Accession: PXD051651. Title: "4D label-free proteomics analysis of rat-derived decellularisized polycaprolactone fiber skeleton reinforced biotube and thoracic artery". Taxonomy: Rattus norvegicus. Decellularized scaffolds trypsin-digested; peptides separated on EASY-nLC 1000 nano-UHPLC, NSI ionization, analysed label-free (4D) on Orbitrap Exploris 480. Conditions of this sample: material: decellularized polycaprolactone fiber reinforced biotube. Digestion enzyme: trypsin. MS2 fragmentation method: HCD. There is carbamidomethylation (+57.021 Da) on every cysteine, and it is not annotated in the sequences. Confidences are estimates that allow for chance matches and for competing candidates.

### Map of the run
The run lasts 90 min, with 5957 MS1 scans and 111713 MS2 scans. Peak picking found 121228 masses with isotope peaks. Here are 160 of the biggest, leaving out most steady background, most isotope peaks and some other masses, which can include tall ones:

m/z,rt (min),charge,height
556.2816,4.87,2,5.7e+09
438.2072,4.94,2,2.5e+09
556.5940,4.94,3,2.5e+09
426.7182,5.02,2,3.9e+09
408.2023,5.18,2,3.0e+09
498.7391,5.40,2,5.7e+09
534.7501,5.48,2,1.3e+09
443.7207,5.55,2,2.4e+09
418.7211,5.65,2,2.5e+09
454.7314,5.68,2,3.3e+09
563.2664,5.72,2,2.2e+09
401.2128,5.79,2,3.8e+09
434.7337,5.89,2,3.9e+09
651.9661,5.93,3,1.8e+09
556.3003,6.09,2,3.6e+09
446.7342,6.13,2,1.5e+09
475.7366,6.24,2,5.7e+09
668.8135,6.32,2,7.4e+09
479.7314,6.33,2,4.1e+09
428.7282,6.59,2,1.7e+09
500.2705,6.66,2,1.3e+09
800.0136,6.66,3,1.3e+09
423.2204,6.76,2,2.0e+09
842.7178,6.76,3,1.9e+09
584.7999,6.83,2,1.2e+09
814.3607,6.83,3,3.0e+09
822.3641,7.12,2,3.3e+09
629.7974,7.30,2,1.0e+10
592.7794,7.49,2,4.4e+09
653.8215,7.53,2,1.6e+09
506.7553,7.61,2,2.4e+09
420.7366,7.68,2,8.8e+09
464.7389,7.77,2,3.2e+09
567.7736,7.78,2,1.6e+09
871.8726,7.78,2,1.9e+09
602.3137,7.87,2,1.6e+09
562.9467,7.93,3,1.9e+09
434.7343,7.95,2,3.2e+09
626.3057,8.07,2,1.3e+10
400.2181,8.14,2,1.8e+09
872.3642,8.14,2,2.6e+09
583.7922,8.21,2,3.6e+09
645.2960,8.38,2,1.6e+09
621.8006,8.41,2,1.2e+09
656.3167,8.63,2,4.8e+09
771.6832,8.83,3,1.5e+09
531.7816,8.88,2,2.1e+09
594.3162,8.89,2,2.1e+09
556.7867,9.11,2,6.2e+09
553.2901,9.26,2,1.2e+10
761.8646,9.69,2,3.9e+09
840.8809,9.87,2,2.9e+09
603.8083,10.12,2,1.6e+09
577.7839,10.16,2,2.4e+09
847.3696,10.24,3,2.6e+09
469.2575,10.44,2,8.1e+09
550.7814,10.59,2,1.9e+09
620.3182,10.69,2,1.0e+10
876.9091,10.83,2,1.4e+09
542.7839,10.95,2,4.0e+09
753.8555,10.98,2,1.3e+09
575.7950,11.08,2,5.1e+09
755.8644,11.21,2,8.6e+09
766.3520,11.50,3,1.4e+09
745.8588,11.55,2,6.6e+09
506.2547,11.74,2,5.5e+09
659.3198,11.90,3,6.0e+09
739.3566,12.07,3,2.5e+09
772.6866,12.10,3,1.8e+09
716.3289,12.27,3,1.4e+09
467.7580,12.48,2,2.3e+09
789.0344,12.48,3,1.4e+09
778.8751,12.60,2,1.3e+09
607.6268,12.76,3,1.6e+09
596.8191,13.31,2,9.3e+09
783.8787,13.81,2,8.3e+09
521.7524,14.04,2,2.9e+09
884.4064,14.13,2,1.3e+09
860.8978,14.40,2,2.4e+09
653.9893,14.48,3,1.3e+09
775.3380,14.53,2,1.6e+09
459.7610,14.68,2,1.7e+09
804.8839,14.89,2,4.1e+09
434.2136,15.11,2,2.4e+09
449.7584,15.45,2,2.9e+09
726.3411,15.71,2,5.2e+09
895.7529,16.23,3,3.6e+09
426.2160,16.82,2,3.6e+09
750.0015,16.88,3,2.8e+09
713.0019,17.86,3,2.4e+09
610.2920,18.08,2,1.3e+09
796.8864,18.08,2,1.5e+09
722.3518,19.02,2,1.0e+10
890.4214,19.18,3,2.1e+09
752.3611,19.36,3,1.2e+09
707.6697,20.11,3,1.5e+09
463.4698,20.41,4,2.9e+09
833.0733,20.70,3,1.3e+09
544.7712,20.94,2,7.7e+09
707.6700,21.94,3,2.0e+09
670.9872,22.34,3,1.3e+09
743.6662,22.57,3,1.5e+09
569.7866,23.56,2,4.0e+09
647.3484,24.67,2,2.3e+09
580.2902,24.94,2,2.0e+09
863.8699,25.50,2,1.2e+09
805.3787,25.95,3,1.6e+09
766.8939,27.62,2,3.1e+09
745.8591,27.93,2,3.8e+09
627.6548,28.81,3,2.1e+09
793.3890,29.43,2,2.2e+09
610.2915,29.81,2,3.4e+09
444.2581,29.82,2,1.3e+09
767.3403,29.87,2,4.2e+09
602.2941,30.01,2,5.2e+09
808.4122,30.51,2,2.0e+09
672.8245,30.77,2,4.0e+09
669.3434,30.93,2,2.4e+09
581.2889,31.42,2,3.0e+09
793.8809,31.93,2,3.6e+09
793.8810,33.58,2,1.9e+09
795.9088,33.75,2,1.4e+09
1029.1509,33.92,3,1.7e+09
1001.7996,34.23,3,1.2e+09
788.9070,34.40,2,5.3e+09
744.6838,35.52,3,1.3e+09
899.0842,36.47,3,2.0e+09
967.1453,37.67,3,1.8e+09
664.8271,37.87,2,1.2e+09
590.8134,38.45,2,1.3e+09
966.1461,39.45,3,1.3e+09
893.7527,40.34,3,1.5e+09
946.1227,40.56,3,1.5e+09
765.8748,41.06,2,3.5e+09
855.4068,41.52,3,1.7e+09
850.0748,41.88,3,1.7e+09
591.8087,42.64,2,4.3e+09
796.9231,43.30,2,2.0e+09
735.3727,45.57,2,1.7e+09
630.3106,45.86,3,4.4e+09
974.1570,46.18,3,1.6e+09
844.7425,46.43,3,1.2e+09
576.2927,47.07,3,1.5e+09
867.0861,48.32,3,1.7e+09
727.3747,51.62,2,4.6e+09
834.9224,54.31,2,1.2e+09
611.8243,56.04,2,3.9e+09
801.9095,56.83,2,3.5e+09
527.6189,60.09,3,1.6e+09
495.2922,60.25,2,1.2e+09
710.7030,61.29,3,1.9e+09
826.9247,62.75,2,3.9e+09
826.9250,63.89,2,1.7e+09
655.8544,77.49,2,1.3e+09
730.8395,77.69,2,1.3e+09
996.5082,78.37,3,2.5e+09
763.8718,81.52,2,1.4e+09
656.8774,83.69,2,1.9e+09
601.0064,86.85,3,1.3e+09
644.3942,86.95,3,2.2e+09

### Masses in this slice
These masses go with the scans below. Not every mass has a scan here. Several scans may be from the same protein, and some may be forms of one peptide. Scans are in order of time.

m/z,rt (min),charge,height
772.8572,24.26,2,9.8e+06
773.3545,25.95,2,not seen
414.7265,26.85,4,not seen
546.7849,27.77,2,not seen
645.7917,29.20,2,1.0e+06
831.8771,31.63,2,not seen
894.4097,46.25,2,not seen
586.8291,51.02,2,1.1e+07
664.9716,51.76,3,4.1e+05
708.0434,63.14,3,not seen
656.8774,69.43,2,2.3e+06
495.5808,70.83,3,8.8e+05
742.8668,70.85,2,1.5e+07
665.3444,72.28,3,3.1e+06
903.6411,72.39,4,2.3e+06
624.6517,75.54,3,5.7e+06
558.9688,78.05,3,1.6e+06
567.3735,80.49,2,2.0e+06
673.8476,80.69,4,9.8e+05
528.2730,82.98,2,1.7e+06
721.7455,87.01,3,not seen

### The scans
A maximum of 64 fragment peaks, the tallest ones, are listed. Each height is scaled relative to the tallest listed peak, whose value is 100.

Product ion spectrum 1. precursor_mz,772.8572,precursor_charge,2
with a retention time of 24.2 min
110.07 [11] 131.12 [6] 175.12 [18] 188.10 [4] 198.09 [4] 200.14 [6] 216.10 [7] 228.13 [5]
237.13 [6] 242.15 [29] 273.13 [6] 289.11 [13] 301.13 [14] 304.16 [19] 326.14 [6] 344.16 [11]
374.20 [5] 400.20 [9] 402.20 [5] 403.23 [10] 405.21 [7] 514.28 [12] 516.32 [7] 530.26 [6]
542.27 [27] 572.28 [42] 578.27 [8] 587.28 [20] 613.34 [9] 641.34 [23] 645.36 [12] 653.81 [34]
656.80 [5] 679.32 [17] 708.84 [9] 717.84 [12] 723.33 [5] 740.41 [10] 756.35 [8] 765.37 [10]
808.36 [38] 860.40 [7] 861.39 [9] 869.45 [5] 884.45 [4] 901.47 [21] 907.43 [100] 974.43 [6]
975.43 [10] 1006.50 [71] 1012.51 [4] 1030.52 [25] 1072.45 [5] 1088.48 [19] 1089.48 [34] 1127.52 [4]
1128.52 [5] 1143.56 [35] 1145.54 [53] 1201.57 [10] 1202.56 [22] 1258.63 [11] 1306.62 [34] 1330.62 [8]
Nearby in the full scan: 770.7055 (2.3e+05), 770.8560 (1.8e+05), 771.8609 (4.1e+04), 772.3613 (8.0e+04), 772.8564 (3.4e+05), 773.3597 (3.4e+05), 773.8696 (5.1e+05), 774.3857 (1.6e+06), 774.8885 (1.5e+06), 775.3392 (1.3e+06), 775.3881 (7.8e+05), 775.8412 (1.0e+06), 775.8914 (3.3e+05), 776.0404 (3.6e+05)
Candidate peptides: {"NTQINNSWGPEER": 0.90}
From: Galectin-9 (Lgals9, P97840) (or a close relative)
Labelled peaks: y5 = 587.28, y9 = 1088.48, y2 = 304.16, y1 = 175.12, b3 = 344.16, y10 = 1201.57, y7 = 860.40, b2 = 216.10, y4 = 530.26, b3-H2O = 326.14, y8 = 974.43, y11-NH3²⁺ = 656.80, b2-H2O = 198.09, a2 = 188.10

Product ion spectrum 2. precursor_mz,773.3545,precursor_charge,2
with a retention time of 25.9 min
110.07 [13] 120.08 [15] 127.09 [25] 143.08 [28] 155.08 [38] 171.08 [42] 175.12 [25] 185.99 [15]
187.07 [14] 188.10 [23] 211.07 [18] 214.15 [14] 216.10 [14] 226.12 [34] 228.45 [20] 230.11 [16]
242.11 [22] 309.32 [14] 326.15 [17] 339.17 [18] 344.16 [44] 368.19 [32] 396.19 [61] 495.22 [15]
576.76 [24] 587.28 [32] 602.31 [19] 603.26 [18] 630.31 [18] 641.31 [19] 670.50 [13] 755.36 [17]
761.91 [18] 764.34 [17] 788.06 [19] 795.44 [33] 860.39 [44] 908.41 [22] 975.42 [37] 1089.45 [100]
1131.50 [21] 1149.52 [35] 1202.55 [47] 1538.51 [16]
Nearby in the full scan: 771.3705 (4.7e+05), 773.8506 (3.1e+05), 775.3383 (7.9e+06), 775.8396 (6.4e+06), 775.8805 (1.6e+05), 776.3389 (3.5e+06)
Relative to scan 1, this peptide measures about 0.99 Da heavier. Shared peaks include that scan's b2, b3, y1, y5 and y7. Shifted by that mass: that scan's y8 to 975.42, y9 to 1089.45, y10 to 1202.55.
Candidate peptides: {"NTQINN(deam)SWGPEER": 0.90}
From: Galectin-9 (Lgals9, P97840) (or a close relative)
Labelled peaks: y9 = 1089.45, y10 = 1202.55, y7 = 860.39, b3 = 344.16, y8 = 975.42, y5 = 587.28, y1 = 175.12, a2 = 188.10, b3-H2O = 326.15, p-H2O²⁺ = 764.34, y6-H2O = 755.36, b2 = 216.10

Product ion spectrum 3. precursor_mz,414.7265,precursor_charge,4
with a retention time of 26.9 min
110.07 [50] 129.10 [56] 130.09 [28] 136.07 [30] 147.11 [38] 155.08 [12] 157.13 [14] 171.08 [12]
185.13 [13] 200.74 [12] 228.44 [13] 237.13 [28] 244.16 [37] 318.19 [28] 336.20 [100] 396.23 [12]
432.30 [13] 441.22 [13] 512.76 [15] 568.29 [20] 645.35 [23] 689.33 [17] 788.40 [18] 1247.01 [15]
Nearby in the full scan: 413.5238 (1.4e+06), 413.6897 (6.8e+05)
Candidate peptides: not identified

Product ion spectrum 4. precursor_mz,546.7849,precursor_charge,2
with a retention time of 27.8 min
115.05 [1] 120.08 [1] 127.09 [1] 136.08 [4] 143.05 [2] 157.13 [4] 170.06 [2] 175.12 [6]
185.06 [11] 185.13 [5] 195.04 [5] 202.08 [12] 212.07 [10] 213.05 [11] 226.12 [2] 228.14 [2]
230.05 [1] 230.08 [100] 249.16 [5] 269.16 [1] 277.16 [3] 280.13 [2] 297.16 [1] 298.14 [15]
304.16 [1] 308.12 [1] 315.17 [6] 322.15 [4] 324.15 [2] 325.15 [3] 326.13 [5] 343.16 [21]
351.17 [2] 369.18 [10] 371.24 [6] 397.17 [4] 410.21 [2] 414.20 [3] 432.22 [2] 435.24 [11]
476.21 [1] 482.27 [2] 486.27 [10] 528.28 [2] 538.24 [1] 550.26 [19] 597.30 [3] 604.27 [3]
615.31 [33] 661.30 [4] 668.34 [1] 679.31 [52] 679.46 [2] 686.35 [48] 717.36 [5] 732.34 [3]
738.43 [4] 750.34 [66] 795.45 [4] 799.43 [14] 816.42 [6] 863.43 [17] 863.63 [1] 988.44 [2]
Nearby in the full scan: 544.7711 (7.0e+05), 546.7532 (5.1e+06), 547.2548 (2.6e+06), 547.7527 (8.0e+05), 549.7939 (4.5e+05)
Candidate peptides: {"YLVIQGDER": 0.65}
From: Receptor protein-tyrosine kinase (Egfr, A0ABK0LZB0), if the peptide is right
Labelled peaks: y7 = 816.42, y1 = 175.12, y6 = 717.36, a2 = 249.16, Y immonium = 136.08, b2 = 277.16, y5 = 604.27, y4 = 476.21, y2 = 304.16
Likely co-fragmented peptide: DNLAEDIM(ox)R [z=2] - b2 = 230.08, y2 = 322.15, b3 = 343.16, b4 = 414.20, y3 = 435.24, y4 = 550.26, y5 = 679.31, y6 = 750.34, y7 = 863.43

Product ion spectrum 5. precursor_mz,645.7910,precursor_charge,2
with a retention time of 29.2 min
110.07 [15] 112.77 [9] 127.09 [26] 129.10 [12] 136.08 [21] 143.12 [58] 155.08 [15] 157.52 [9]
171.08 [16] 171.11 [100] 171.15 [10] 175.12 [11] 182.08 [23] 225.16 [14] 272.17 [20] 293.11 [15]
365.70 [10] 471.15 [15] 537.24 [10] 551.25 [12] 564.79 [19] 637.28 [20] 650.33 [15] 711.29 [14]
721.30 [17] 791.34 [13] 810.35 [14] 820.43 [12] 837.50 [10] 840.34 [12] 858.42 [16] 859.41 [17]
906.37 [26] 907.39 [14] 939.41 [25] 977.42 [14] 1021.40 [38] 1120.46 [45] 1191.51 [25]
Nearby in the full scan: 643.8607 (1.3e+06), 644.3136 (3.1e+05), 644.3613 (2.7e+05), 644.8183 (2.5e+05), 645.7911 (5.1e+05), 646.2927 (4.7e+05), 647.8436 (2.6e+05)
Candidate peptides: {"VAVDGQHICEY": 0.99}
From: Galectin-9 (Lgals9, P97840) (or a close relative)
Labelled peaks: b2 = 171.11, a2 = 143.12, y9 = 1120.46, y8 = 1021.40, y7 = 906.37, y10 = 1191.51, y1 = 182.08, Y immonium = 136.08, p-NH3²⁺ = 637.28, y5 = 721.30, H immonium = 110.07, y3 = 471.15, y2-H2O = 293.11, b8 = 820.43

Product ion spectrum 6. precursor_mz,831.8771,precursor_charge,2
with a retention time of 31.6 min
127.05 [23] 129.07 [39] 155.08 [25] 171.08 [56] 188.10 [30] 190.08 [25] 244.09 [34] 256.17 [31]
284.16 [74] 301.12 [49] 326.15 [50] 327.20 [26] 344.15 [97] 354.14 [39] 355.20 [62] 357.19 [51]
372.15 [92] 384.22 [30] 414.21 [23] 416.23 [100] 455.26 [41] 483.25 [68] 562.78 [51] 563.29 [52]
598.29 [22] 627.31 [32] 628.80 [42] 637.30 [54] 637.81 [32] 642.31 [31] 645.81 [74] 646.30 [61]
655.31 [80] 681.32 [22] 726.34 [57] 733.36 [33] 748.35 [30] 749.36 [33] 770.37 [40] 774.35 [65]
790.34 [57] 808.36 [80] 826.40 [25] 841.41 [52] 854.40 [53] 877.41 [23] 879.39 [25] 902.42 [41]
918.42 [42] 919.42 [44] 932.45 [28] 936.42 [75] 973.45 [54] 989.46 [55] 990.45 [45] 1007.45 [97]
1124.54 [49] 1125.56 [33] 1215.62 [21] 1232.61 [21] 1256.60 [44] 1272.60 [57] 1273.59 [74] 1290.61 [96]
Candidate peptides: not identified

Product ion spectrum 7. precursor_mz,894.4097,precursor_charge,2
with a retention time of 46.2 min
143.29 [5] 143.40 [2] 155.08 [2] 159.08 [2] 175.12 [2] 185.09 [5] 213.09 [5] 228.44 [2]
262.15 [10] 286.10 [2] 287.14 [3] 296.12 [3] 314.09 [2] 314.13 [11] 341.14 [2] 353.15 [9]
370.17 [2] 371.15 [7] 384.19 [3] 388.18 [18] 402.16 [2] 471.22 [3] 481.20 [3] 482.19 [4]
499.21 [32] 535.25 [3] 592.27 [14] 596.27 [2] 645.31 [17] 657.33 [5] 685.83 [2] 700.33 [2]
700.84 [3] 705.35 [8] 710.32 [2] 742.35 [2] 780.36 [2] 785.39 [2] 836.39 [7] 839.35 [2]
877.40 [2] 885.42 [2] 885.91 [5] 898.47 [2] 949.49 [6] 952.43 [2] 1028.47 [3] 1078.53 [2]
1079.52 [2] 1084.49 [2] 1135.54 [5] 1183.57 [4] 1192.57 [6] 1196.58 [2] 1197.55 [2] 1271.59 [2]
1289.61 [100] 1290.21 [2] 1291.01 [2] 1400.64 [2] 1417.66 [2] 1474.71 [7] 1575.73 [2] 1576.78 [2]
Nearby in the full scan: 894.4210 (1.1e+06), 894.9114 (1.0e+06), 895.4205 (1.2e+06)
Candidate peptides: {"DPTGQPGGELMLGGTDSR": 0.90}
From: Cathepsin D (Ctsd, P24268)
Labelled peaks: y13 = 1289.61, b5 = 499.21, y13²⁺ = 645.31, y6 = 592.27, b3 = 314.13, y2 = 262.15, b4-H2O = 353.15, y7 = 705.35, y8 = 836.39, b4 = 371.15, y15 = 1474.71, y9 = 949.49, y12 = 1192.57, a2 = 185.09, b2 = 213.09, y11 = 1135.54, p-NH3²⁺ = 885.91, b5-NH3 = 482.19, b3-H2O = 296.12, int. PTGQ = 384.19, b5-H2O = 481.20, int. TGQ = 287.14, a5 = 471.22, y14-NH3²⁺ = 700.84, y5 = 535.25, y14 = 1417.66, y13-H2O = 1271.59, int. PG = 155.08, b9 = 839.35, y14-H2O²⁺ = 700.33, p-H2O²⁺ = 885.42, b12 = 1196.58, y16 = 1575.73, b10 = 952.43, y10 = 1078.53, int. TG = 159.08, y14-NH3 = 1400.64, b6 = 596.27, b8 = 710.32, y1 = 175.12

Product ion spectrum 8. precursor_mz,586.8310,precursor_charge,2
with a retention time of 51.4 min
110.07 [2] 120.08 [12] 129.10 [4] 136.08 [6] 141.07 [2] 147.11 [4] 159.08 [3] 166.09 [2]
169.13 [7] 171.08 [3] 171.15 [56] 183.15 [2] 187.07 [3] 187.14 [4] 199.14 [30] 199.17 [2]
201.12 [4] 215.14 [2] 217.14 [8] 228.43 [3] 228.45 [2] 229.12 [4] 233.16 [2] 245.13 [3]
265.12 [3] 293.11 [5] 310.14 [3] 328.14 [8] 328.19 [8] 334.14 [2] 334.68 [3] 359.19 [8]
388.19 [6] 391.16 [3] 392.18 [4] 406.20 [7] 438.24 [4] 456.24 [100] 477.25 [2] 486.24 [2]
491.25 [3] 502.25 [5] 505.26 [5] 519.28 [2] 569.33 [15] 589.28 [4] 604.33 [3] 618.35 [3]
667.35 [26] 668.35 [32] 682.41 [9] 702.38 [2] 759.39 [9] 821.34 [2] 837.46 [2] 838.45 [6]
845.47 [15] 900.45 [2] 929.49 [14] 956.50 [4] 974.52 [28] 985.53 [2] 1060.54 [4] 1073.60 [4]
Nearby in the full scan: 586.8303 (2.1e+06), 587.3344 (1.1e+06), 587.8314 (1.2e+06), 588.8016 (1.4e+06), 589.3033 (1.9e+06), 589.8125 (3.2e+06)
Candidate peptides: {"VVEYLLPPDK": 0.99}
From: Perilipin-1 (Plin1, P43884)
Labelled peaks: y4 = 456.24, a2 = 171.15, b2 = 199.14, y8 = 974.52, y5 = 569.33, y7 = 845.47, y6 = 682.41, y3 = 359.19, int. EYL = 406.20, Y immonium = 136.08, int. EYL-H2O = 388.19, int. EY = 293.11, int. VEYL = 505.26, int. VE = 229.12, y9 = 1073.60, y8-H2O = 956.50, int. VE-CO = 201.12, y1-H2O = 129.10, y1 = 147.11, y4-H2O = 438.24, b4 = 491.25, int. EY-CO = 265.12, int. PPD = 310.14, b5 = 604.33, int. EYLL = 519.28

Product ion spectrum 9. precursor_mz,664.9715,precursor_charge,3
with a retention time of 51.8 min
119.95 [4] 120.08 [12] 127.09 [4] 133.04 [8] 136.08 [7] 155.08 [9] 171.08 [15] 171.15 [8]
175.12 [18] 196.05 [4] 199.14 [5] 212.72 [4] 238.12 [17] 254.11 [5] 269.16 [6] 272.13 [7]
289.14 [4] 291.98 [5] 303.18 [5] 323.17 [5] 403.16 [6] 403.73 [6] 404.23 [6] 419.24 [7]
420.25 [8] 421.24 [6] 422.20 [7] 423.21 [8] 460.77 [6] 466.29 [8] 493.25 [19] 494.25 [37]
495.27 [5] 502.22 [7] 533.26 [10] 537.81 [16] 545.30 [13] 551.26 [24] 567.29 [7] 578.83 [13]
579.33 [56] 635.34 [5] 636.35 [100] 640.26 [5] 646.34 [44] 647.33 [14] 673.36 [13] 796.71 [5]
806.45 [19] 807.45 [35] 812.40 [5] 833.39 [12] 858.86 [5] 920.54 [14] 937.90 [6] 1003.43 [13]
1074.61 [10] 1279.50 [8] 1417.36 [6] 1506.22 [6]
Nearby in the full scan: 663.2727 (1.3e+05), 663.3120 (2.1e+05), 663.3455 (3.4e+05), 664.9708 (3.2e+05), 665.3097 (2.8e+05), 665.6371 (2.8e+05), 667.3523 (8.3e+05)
Candidate peptides: {"VVMDGVISDDECQELQR": 0.90}
From: Prolyl 3-hydroxylase 1 (P3h1, Q9R1J8)
Labelled peaks: y1 = 175.12, y5 = 673.36, y4 = 545.30, y6 = 833.39, C(cam) immonium = 133.04, a2 = 171.15, b2 = 199.14, y2 = 303.18, y10²⁺ = 640.26

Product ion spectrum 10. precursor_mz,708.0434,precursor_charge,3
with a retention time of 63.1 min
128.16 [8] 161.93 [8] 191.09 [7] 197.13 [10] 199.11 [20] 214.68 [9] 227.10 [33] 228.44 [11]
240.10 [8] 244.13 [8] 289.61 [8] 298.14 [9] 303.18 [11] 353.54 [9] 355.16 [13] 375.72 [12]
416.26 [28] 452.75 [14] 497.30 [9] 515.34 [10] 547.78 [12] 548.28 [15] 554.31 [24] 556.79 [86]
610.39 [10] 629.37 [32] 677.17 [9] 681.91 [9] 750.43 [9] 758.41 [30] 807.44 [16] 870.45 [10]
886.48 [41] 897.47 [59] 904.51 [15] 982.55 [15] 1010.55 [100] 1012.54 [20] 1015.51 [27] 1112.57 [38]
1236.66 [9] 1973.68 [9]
Candidate peptides: {"KGPTLLDGDLPEQENVLQR": 0.99}
From: Perilipin-1 (Plin1, P43884)
Labelled peaks: b10 = 1010.55, y9²⁺ = 556.79, b9 = 897.47, y7 = 886.48, y9 = 1112.57, int. PE = 227.10, y5 = 629.37, y6 = 758.41, y3 = 416.26, y8 = 1015.51, b11²⁺ = 554.31, int. PT = 199.11, y9-NH3²⁺ = 548.28, int. PEQ = 355.16, y9-H2O²⁺ = 547.78, y2 = 303.18, y4 = 515.34, b6 = 610.39, b12 = 1236.66

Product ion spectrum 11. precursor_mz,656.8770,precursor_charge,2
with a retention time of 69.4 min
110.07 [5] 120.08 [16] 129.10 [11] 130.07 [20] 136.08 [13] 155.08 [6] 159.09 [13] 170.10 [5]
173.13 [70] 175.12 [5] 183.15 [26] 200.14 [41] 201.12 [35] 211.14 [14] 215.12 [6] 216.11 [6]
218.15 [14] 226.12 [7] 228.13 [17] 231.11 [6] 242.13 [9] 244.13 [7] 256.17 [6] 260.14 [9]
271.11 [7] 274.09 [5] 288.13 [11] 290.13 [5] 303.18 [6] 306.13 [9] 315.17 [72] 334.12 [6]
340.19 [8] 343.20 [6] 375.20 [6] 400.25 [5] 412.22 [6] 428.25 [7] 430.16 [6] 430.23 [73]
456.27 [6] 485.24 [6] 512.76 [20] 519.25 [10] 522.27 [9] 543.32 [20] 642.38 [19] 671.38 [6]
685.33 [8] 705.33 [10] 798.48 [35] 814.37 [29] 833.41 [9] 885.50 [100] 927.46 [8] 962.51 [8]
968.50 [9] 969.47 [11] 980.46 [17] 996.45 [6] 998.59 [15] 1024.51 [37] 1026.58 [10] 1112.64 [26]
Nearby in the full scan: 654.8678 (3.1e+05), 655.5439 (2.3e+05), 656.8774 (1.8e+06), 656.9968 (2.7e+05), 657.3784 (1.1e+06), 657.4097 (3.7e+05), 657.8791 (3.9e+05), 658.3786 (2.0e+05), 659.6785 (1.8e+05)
Candidate peptides: {"SINISGVVLPDAK": 0.99}
From: Galectin-9 (Lgals9, P97840)
Labelled peaks: y9 = 885.50, y4 = 430.23, b3 = 315.17, a2 = 173.13, y2-H2O = 200.14, y8 = 798.48, b2 = 201.12, int. LP-CO = 183.15, y11 = 1112.64, y5 = 543.32, y6 = 642.38, int. IN = 228.13, y10 = 998.59, y2 = 218.15, int. LP = 211.14, y1-H2O = 129.10, b4 = 428.25, int. SGV-H2O = 226.12, int. SGV = 244.13, int. SGVV = 343.20, int. GVV = 256.17, y4-H2O = 412.22, b7 = 671.38, a4 = 400.25
Likely co-fragmented peptide: WTPIEYFNNK [z=2] - b2 = 288.13, y3 = 375.20, y5 = 685.33, y6 = 814.37, y7 = 927.46, y8 = 1024.51

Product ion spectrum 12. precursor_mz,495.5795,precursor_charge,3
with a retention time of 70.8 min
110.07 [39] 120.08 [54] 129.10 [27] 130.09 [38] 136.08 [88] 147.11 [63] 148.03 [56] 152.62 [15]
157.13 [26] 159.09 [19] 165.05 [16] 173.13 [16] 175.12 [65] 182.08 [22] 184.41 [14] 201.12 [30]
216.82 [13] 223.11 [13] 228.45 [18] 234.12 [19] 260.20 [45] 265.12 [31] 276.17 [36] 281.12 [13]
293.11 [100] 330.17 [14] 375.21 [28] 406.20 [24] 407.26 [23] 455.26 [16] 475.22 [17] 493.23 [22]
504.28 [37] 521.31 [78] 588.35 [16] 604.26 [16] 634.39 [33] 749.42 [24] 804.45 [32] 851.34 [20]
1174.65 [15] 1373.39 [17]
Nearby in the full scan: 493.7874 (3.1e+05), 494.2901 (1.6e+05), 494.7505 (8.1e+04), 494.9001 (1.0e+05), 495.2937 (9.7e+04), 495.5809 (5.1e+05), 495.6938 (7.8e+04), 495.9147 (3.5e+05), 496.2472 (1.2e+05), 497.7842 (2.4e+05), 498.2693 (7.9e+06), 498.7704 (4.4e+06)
Candidate peptides: {"YELSENDLNFIK": 0.99}
From: Elongation factor 2 (Eef2, P05197)
Labelled peaks: b2 = 293.11, Y immonium = 136.08, y4 = 521.31, y1 = 147.11, F immonium = 120.08, y2 = 260.20, y1-NH3 = 130.09, y4-NH3 = 504.28, y5 = 634.39, a2 = 265.12, int. LS = 201.12, int. LNF = 375.21, y1-H2O = 129.10, y6 = 749.42, b3 = 406.20, y3 = 407.26, b4 = 493.23, b7 = 851.34, b4-H2O = 475.22, b5-H2O = 604.26, int. LS-CO = 173.13

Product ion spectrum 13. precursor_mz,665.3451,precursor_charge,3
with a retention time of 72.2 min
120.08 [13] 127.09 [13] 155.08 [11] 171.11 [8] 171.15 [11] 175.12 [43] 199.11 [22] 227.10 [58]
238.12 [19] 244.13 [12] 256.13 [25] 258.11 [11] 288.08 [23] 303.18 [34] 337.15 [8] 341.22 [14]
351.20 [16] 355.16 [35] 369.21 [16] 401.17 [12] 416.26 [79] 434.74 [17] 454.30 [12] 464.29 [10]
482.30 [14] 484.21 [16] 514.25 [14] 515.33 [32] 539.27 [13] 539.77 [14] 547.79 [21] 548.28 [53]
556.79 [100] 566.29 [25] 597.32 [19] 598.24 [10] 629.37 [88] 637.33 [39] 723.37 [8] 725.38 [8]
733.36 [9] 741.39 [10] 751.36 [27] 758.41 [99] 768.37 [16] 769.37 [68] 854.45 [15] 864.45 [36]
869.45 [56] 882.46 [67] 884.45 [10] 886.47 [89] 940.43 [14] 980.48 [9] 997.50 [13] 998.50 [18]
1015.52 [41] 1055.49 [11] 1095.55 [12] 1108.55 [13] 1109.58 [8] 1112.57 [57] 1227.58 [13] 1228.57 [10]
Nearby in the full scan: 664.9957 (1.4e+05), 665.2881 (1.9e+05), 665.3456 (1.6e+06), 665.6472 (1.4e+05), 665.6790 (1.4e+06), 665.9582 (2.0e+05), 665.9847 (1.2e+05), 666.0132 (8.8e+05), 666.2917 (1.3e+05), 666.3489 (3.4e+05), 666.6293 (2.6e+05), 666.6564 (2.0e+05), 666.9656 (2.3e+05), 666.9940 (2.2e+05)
Against scan 10, this peptide measures about 128.09 Da lighter. The peaks in common include that scan's y3, y4, y5, y6, y7, y8, y9 and y9²⁺. Shifted by that mass: scan 10's b6 to 482.30 (b5 here), b9 to 769.37 (b8 here), b10 to 882.46 (b9 here), b12 to 1108.55 (b11 here).
Candidate peptides: {"GPTLLDGDLPEQENVLQR": 0.99}
From: Perilipin-1 (Plin1, P43884)
Labelled peaks: y9²⁺ = 556.79, y6 = 758.41, y7 = 886.47, y5 = 629.37, y3 = 416.26, b8 = 769.37, b9 = 882.46, int. PE = 227.10, y9 = 1112.57, y7-NH3 = 869.45, y9-NH3²⁺ = 548.28, y1 = 175.12, y8 = 1015.52, b9-H2O = 864.45, int. PEQ = 355.16, y2 = 303.18, y4 = 515.33, b8-H2O = 751.36, b3 = 256.13, int. DGD = 288.08, int. PT = 199.11, y9-H2O²⁺ = 547.79, b3-H2O = 238.12, b6 = 597.32, y8-NH3 = 998.50, y7-H2O²⁺ = 434.74, b4-H2O = 351.20, b4 = 369.21, int. PEQE = 484.21, a4 = 341.22, b5 = 482.30, a2 = 127.09, y8-H2O = 997.50, b11 = 1108.55, a5 = 454.30, y9-NH3 = 1095.55, b2 = 155.08, int. EQ = 258.11, b5-H2O = 464.29, y6-NH3 = 741.39, int. PEQ-H2O = 337.15, int. PT-CO = 171.11

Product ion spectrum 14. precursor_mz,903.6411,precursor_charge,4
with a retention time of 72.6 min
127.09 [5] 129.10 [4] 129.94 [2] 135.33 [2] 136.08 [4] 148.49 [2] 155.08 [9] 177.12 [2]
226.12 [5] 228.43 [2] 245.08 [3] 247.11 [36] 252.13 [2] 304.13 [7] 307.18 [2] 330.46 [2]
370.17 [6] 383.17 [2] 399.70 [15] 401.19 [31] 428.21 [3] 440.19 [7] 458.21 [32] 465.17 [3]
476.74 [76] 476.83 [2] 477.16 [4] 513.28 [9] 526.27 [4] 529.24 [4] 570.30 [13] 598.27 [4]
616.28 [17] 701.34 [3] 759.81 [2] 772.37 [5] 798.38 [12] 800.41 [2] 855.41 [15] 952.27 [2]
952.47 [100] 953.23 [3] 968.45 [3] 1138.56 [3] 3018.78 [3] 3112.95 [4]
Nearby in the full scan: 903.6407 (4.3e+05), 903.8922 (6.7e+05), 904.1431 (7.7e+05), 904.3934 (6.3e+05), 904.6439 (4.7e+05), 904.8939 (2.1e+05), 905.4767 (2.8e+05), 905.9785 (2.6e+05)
Candidate peptides: no peptide assigned

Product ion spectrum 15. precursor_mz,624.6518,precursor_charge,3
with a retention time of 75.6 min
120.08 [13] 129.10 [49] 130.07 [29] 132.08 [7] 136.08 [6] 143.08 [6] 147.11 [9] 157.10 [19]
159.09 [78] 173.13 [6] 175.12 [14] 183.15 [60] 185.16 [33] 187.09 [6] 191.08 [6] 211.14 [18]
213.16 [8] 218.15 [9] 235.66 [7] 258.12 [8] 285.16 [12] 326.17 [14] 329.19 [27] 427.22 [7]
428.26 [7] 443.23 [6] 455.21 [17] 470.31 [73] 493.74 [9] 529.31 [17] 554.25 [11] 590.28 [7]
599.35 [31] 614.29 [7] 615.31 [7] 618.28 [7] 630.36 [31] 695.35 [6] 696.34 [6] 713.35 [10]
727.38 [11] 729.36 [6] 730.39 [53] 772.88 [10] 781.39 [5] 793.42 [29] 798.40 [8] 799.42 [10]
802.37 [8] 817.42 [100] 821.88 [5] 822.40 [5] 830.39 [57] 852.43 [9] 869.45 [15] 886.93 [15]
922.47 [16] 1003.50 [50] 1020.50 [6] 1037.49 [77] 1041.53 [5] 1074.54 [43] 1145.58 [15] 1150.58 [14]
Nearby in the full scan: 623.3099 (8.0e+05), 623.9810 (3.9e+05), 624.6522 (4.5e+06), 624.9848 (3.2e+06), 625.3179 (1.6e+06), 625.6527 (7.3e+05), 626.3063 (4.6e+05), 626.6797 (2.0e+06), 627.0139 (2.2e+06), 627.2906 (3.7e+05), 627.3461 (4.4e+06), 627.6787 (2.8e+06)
Candidate peptides: {"GVQGASNLAAWSMEPVVR": 0.99}
From: Perilipin-1 (Plin1, P43884)
Labelled peaks: y7 = 817.42, W immonium = 159.09, y4 = 470.31, y6 = 730.39, y8 = 1003.50, a2 = 129.10, y9 = 1074.54, y5 = 599.35, b2 = 157.10, y10 = 1145.58, b10 = 869.45, y1 = 175.12, int. EPV = 326.17, b3 = 285.16, b8 = 727.38, y7-H2O = 799.42, b10-NH3 = 852.43, y8-NH3²⁺ = 493.74, int. AW = 258.12, b9 = 798.40, b7 = 614.29, y4²⁺ = 235.66, int. AA = 143.08, b9-NH3 = 781.39

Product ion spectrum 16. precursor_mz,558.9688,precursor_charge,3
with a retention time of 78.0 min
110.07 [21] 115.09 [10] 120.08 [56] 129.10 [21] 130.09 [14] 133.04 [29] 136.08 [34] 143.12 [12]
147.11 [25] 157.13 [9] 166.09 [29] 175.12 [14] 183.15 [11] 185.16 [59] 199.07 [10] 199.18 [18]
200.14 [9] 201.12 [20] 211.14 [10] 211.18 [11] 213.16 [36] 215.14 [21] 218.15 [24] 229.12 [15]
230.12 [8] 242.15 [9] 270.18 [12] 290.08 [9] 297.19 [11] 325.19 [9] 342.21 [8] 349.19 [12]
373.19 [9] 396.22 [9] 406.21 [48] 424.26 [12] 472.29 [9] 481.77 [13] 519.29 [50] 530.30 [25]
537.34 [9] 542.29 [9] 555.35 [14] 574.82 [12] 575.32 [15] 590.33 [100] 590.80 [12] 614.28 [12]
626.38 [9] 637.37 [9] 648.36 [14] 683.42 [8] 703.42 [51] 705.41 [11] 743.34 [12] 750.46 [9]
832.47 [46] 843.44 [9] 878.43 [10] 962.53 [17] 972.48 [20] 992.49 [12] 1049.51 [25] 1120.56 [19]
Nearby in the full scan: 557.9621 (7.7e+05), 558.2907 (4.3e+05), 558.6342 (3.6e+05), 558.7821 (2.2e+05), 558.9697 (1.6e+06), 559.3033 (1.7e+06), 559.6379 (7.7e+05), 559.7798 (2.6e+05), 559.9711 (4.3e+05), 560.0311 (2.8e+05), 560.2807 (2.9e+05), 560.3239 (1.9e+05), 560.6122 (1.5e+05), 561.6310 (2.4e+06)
Candidate peptides: {"VLGATLAGCELALGMAK": 0.99}
From: Perilipin-1 (Plin1, P43884)
Labelled peaks: y6 = 590.33, a2 = 185.16, y7 = 703.42, y5 = 519.29, y4 = 406.21, y8 = 832.47, b2 = 213.16, C(cam) immonium = 133.04, y1 = 147.11, y10 = 1049.51, y2 = 218.15, y1-H2O = 129.10, int. TL = 215.14, b10 = 972.48, y2-NH3 = 201.12, y11 = 1120.56, b6 = 555.35, y1-NH3 = 130.09, b5-H2O = 424.26, y9 = 992.49, y3 = 349.19, b3 = 270.18, b7 = 626.38, int. ALGM = 373.19, int. LGA = 242.15, int. CE = 290.08, b6-H2O = 537.34, b9 = 843.44, y2-H2O = 200.14, b8 = 683.42

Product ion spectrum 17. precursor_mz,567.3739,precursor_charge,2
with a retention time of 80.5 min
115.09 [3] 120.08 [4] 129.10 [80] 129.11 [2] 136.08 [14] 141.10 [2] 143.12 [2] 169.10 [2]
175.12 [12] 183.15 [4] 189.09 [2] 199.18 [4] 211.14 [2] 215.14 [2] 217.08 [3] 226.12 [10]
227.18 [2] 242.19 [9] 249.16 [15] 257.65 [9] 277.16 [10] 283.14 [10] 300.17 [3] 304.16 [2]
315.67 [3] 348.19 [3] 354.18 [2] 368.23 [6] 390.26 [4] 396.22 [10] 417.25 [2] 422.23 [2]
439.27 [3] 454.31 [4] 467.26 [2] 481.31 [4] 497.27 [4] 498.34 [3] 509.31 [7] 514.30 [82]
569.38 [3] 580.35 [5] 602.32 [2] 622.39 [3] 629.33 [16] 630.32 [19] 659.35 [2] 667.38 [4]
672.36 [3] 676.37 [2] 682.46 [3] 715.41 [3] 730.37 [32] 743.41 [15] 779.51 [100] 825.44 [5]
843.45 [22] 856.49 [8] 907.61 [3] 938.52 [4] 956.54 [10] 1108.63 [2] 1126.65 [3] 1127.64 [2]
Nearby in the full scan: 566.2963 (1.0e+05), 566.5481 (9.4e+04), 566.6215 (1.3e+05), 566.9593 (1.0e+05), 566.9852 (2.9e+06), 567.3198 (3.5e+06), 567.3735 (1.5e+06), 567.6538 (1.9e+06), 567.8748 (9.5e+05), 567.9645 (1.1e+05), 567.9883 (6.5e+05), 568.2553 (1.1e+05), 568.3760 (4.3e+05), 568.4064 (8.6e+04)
Candidate peptides: {"(ac)-ALKPLAPLLR": 0.99}
From: Acetylserotonin O-methyltransferase-like (Asmtl, A0A8I6AKB0)
Labelled peaks: y7 = 779.51, y1 = 175.12, y8²⁺ = 454.31, y7²⁺ = 390.26, y4-NH3 = 481.31, y8 = 907.61, y6 = 682.46, y4 = 498.34, y5 = 569.38, R immonium = 129.11

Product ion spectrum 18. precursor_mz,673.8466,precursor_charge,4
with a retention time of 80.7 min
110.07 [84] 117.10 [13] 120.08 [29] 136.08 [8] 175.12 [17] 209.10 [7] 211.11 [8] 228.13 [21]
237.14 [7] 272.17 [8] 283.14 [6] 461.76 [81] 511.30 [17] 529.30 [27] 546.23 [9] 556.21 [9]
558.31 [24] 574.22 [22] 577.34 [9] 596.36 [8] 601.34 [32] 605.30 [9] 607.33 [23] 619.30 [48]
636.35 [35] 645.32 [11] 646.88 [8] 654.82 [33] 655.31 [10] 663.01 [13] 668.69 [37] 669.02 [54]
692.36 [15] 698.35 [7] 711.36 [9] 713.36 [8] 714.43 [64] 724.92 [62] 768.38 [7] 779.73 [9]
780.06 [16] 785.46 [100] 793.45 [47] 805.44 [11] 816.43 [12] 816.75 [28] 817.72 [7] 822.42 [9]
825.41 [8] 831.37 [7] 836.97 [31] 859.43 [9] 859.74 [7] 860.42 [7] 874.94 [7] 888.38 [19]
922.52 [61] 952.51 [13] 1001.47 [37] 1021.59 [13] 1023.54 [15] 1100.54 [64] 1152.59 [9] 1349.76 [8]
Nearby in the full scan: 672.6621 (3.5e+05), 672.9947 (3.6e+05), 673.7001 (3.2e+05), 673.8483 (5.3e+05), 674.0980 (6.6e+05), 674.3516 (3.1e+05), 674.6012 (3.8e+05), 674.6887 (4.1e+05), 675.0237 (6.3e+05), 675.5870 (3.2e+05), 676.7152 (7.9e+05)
Candidate peptides: {"VQQAQDLDHIIAAHEAFLDTITSR": 0.90}
From: Tubulin gamma complex component 3 (Tubgcp3, A0A8I6GLP6)
Labelled peaks: H immonium = 110.07, b20-NH3²⁺ = 1100.54, F immonium = 120.08, b2 = 228.13, y1 = 175.12, y21³⁺+i = 780.06, y9 = 1023.54, y6 = 692.36, y8 = 952.51, y7 = 805.44, y11²⁺ = 645.32, y10 = 1152.59, y22³⁺ = 822.42, y5 = 577.34, y21³⁺ = 779.73, y19³⁺ = 713.36, b2-NH3 = 211.11

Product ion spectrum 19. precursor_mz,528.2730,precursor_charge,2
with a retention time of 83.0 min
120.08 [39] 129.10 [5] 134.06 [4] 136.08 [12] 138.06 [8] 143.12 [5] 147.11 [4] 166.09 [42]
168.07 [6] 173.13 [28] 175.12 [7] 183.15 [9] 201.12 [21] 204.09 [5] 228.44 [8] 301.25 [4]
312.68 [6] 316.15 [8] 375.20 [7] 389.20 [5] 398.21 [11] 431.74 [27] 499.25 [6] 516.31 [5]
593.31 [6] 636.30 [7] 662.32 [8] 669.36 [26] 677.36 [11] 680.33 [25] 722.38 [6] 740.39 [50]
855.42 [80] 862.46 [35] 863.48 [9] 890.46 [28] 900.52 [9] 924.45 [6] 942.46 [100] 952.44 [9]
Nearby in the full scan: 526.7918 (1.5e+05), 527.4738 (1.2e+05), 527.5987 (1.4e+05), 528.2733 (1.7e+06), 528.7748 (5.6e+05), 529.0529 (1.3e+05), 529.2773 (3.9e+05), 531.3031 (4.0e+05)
Candidate peptides: unassigned

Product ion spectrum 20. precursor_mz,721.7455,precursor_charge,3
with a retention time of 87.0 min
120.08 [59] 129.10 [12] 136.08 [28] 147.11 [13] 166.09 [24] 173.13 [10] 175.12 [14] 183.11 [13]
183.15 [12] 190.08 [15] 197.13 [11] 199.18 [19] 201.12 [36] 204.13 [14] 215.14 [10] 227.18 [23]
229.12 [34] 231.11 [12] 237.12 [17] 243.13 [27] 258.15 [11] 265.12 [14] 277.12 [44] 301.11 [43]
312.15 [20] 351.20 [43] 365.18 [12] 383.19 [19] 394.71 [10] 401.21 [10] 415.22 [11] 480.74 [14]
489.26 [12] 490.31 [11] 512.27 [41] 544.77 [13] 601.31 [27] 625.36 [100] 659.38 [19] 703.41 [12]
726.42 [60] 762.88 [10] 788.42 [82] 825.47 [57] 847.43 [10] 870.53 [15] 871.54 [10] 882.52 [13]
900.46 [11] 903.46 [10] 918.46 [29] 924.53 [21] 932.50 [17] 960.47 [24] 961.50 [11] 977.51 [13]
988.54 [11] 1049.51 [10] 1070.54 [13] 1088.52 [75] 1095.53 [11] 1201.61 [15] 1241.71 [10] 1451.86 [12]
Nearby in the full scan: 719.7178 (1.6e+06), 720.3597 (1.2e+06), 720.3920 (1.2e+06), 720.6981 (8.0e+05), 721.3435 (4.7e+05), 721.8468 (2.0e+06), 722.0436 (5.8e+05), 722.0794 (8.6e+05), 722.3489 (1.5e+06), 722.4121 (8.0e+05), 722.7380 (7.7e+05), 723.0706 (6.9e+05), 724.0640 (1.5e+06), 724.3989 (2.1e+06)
Candidate peptides: {"EVTALPTPLGFLGGVVHTVQK": 0.90}
From: Perilipin-1 (Plin1, P43884)
Labelled peaks: y14²⁺ = 726.42, F immonium = 120.08, y16²⁺ = 825.47, a2 = 201.12, b2 = 229.12, y9 = 924.53, b3-H2O = 312.15, b4-H2O = 383.19, y1 = 147.11, y1-H2O = 129.10, y14 = 1451.86, y2-NH3 = 258.15, y12 = 1241.71, b4 = 401.21

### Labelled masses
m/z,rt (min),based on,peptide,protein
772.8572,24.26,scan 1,NTQINNSWGPEER,Lgals9 (or a close relative)
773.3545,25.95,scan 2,NTQINN(deam)SWGPEER,Lgals9 (or a close relative)
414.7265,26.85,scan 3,unlabelled,-
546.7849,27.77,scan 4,YLVIQGDER (uncertain),"Egfr, if the peptide is right"
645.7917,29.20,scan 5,VAVDGQHICEY,Lgals9 (or a close relative)
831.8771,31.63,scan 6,unlabelled,-
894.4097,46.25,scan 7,DPTGQPGGELMLGGTDSR,Ctsd
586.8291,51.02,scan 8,VVEYLLPPDK,Plin1
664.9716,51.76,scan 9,VVMDGVISDDECQELQR,P3h1
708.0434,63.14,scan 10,KGPTLLDGDLPEQENVLQR,Plin1
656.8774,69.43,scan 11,SINISGVVLPDAK,Lgals9
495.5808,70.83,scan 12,YELSENDLNFIK,Eef2
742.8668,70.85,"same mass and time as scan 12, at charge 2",YELSENDLNFIK,Eef2
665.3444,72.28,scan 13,GPTLLDGDLPEQENVLQR,Plin1
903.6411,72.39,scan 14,unlabelled,-
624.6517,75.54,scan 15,GVQGASNLAAWSMEPVVR,Plin1
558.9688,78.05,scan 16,VLGATLAGCELALGMAK,Plin1
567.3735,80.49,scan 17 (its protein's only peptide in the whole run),(ac)-ALKPLAPLLR,Asmtl (rests on one peptide)
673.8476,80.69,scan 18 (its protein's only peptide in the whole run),VQQAQDLDHIIAAHEAFLDTITSR,Tubgcp3 (rests on one peptide)
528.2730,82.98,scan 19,unlabelled,-
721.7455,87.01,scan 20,EVTALPTPLGFLGGVVHTVQK,Plin1

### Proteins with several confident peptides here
- Scans 1, 2, 5 and 11: 3 peptides of Galectin-9 (Lgals9, P97840). These scans cover residues 239-251, 279-291 and 318-328 of its 354 residues. 2 of the peptides could also come from a close relative.
- Scans 8, 10, 13, 15, 16 and 20: 6 peptides of Perilipin-1 (Plin1, P43884). These scans cover residues 5-23, 61-78, 142-158, 187-196 and 324-344 of its 517 residues.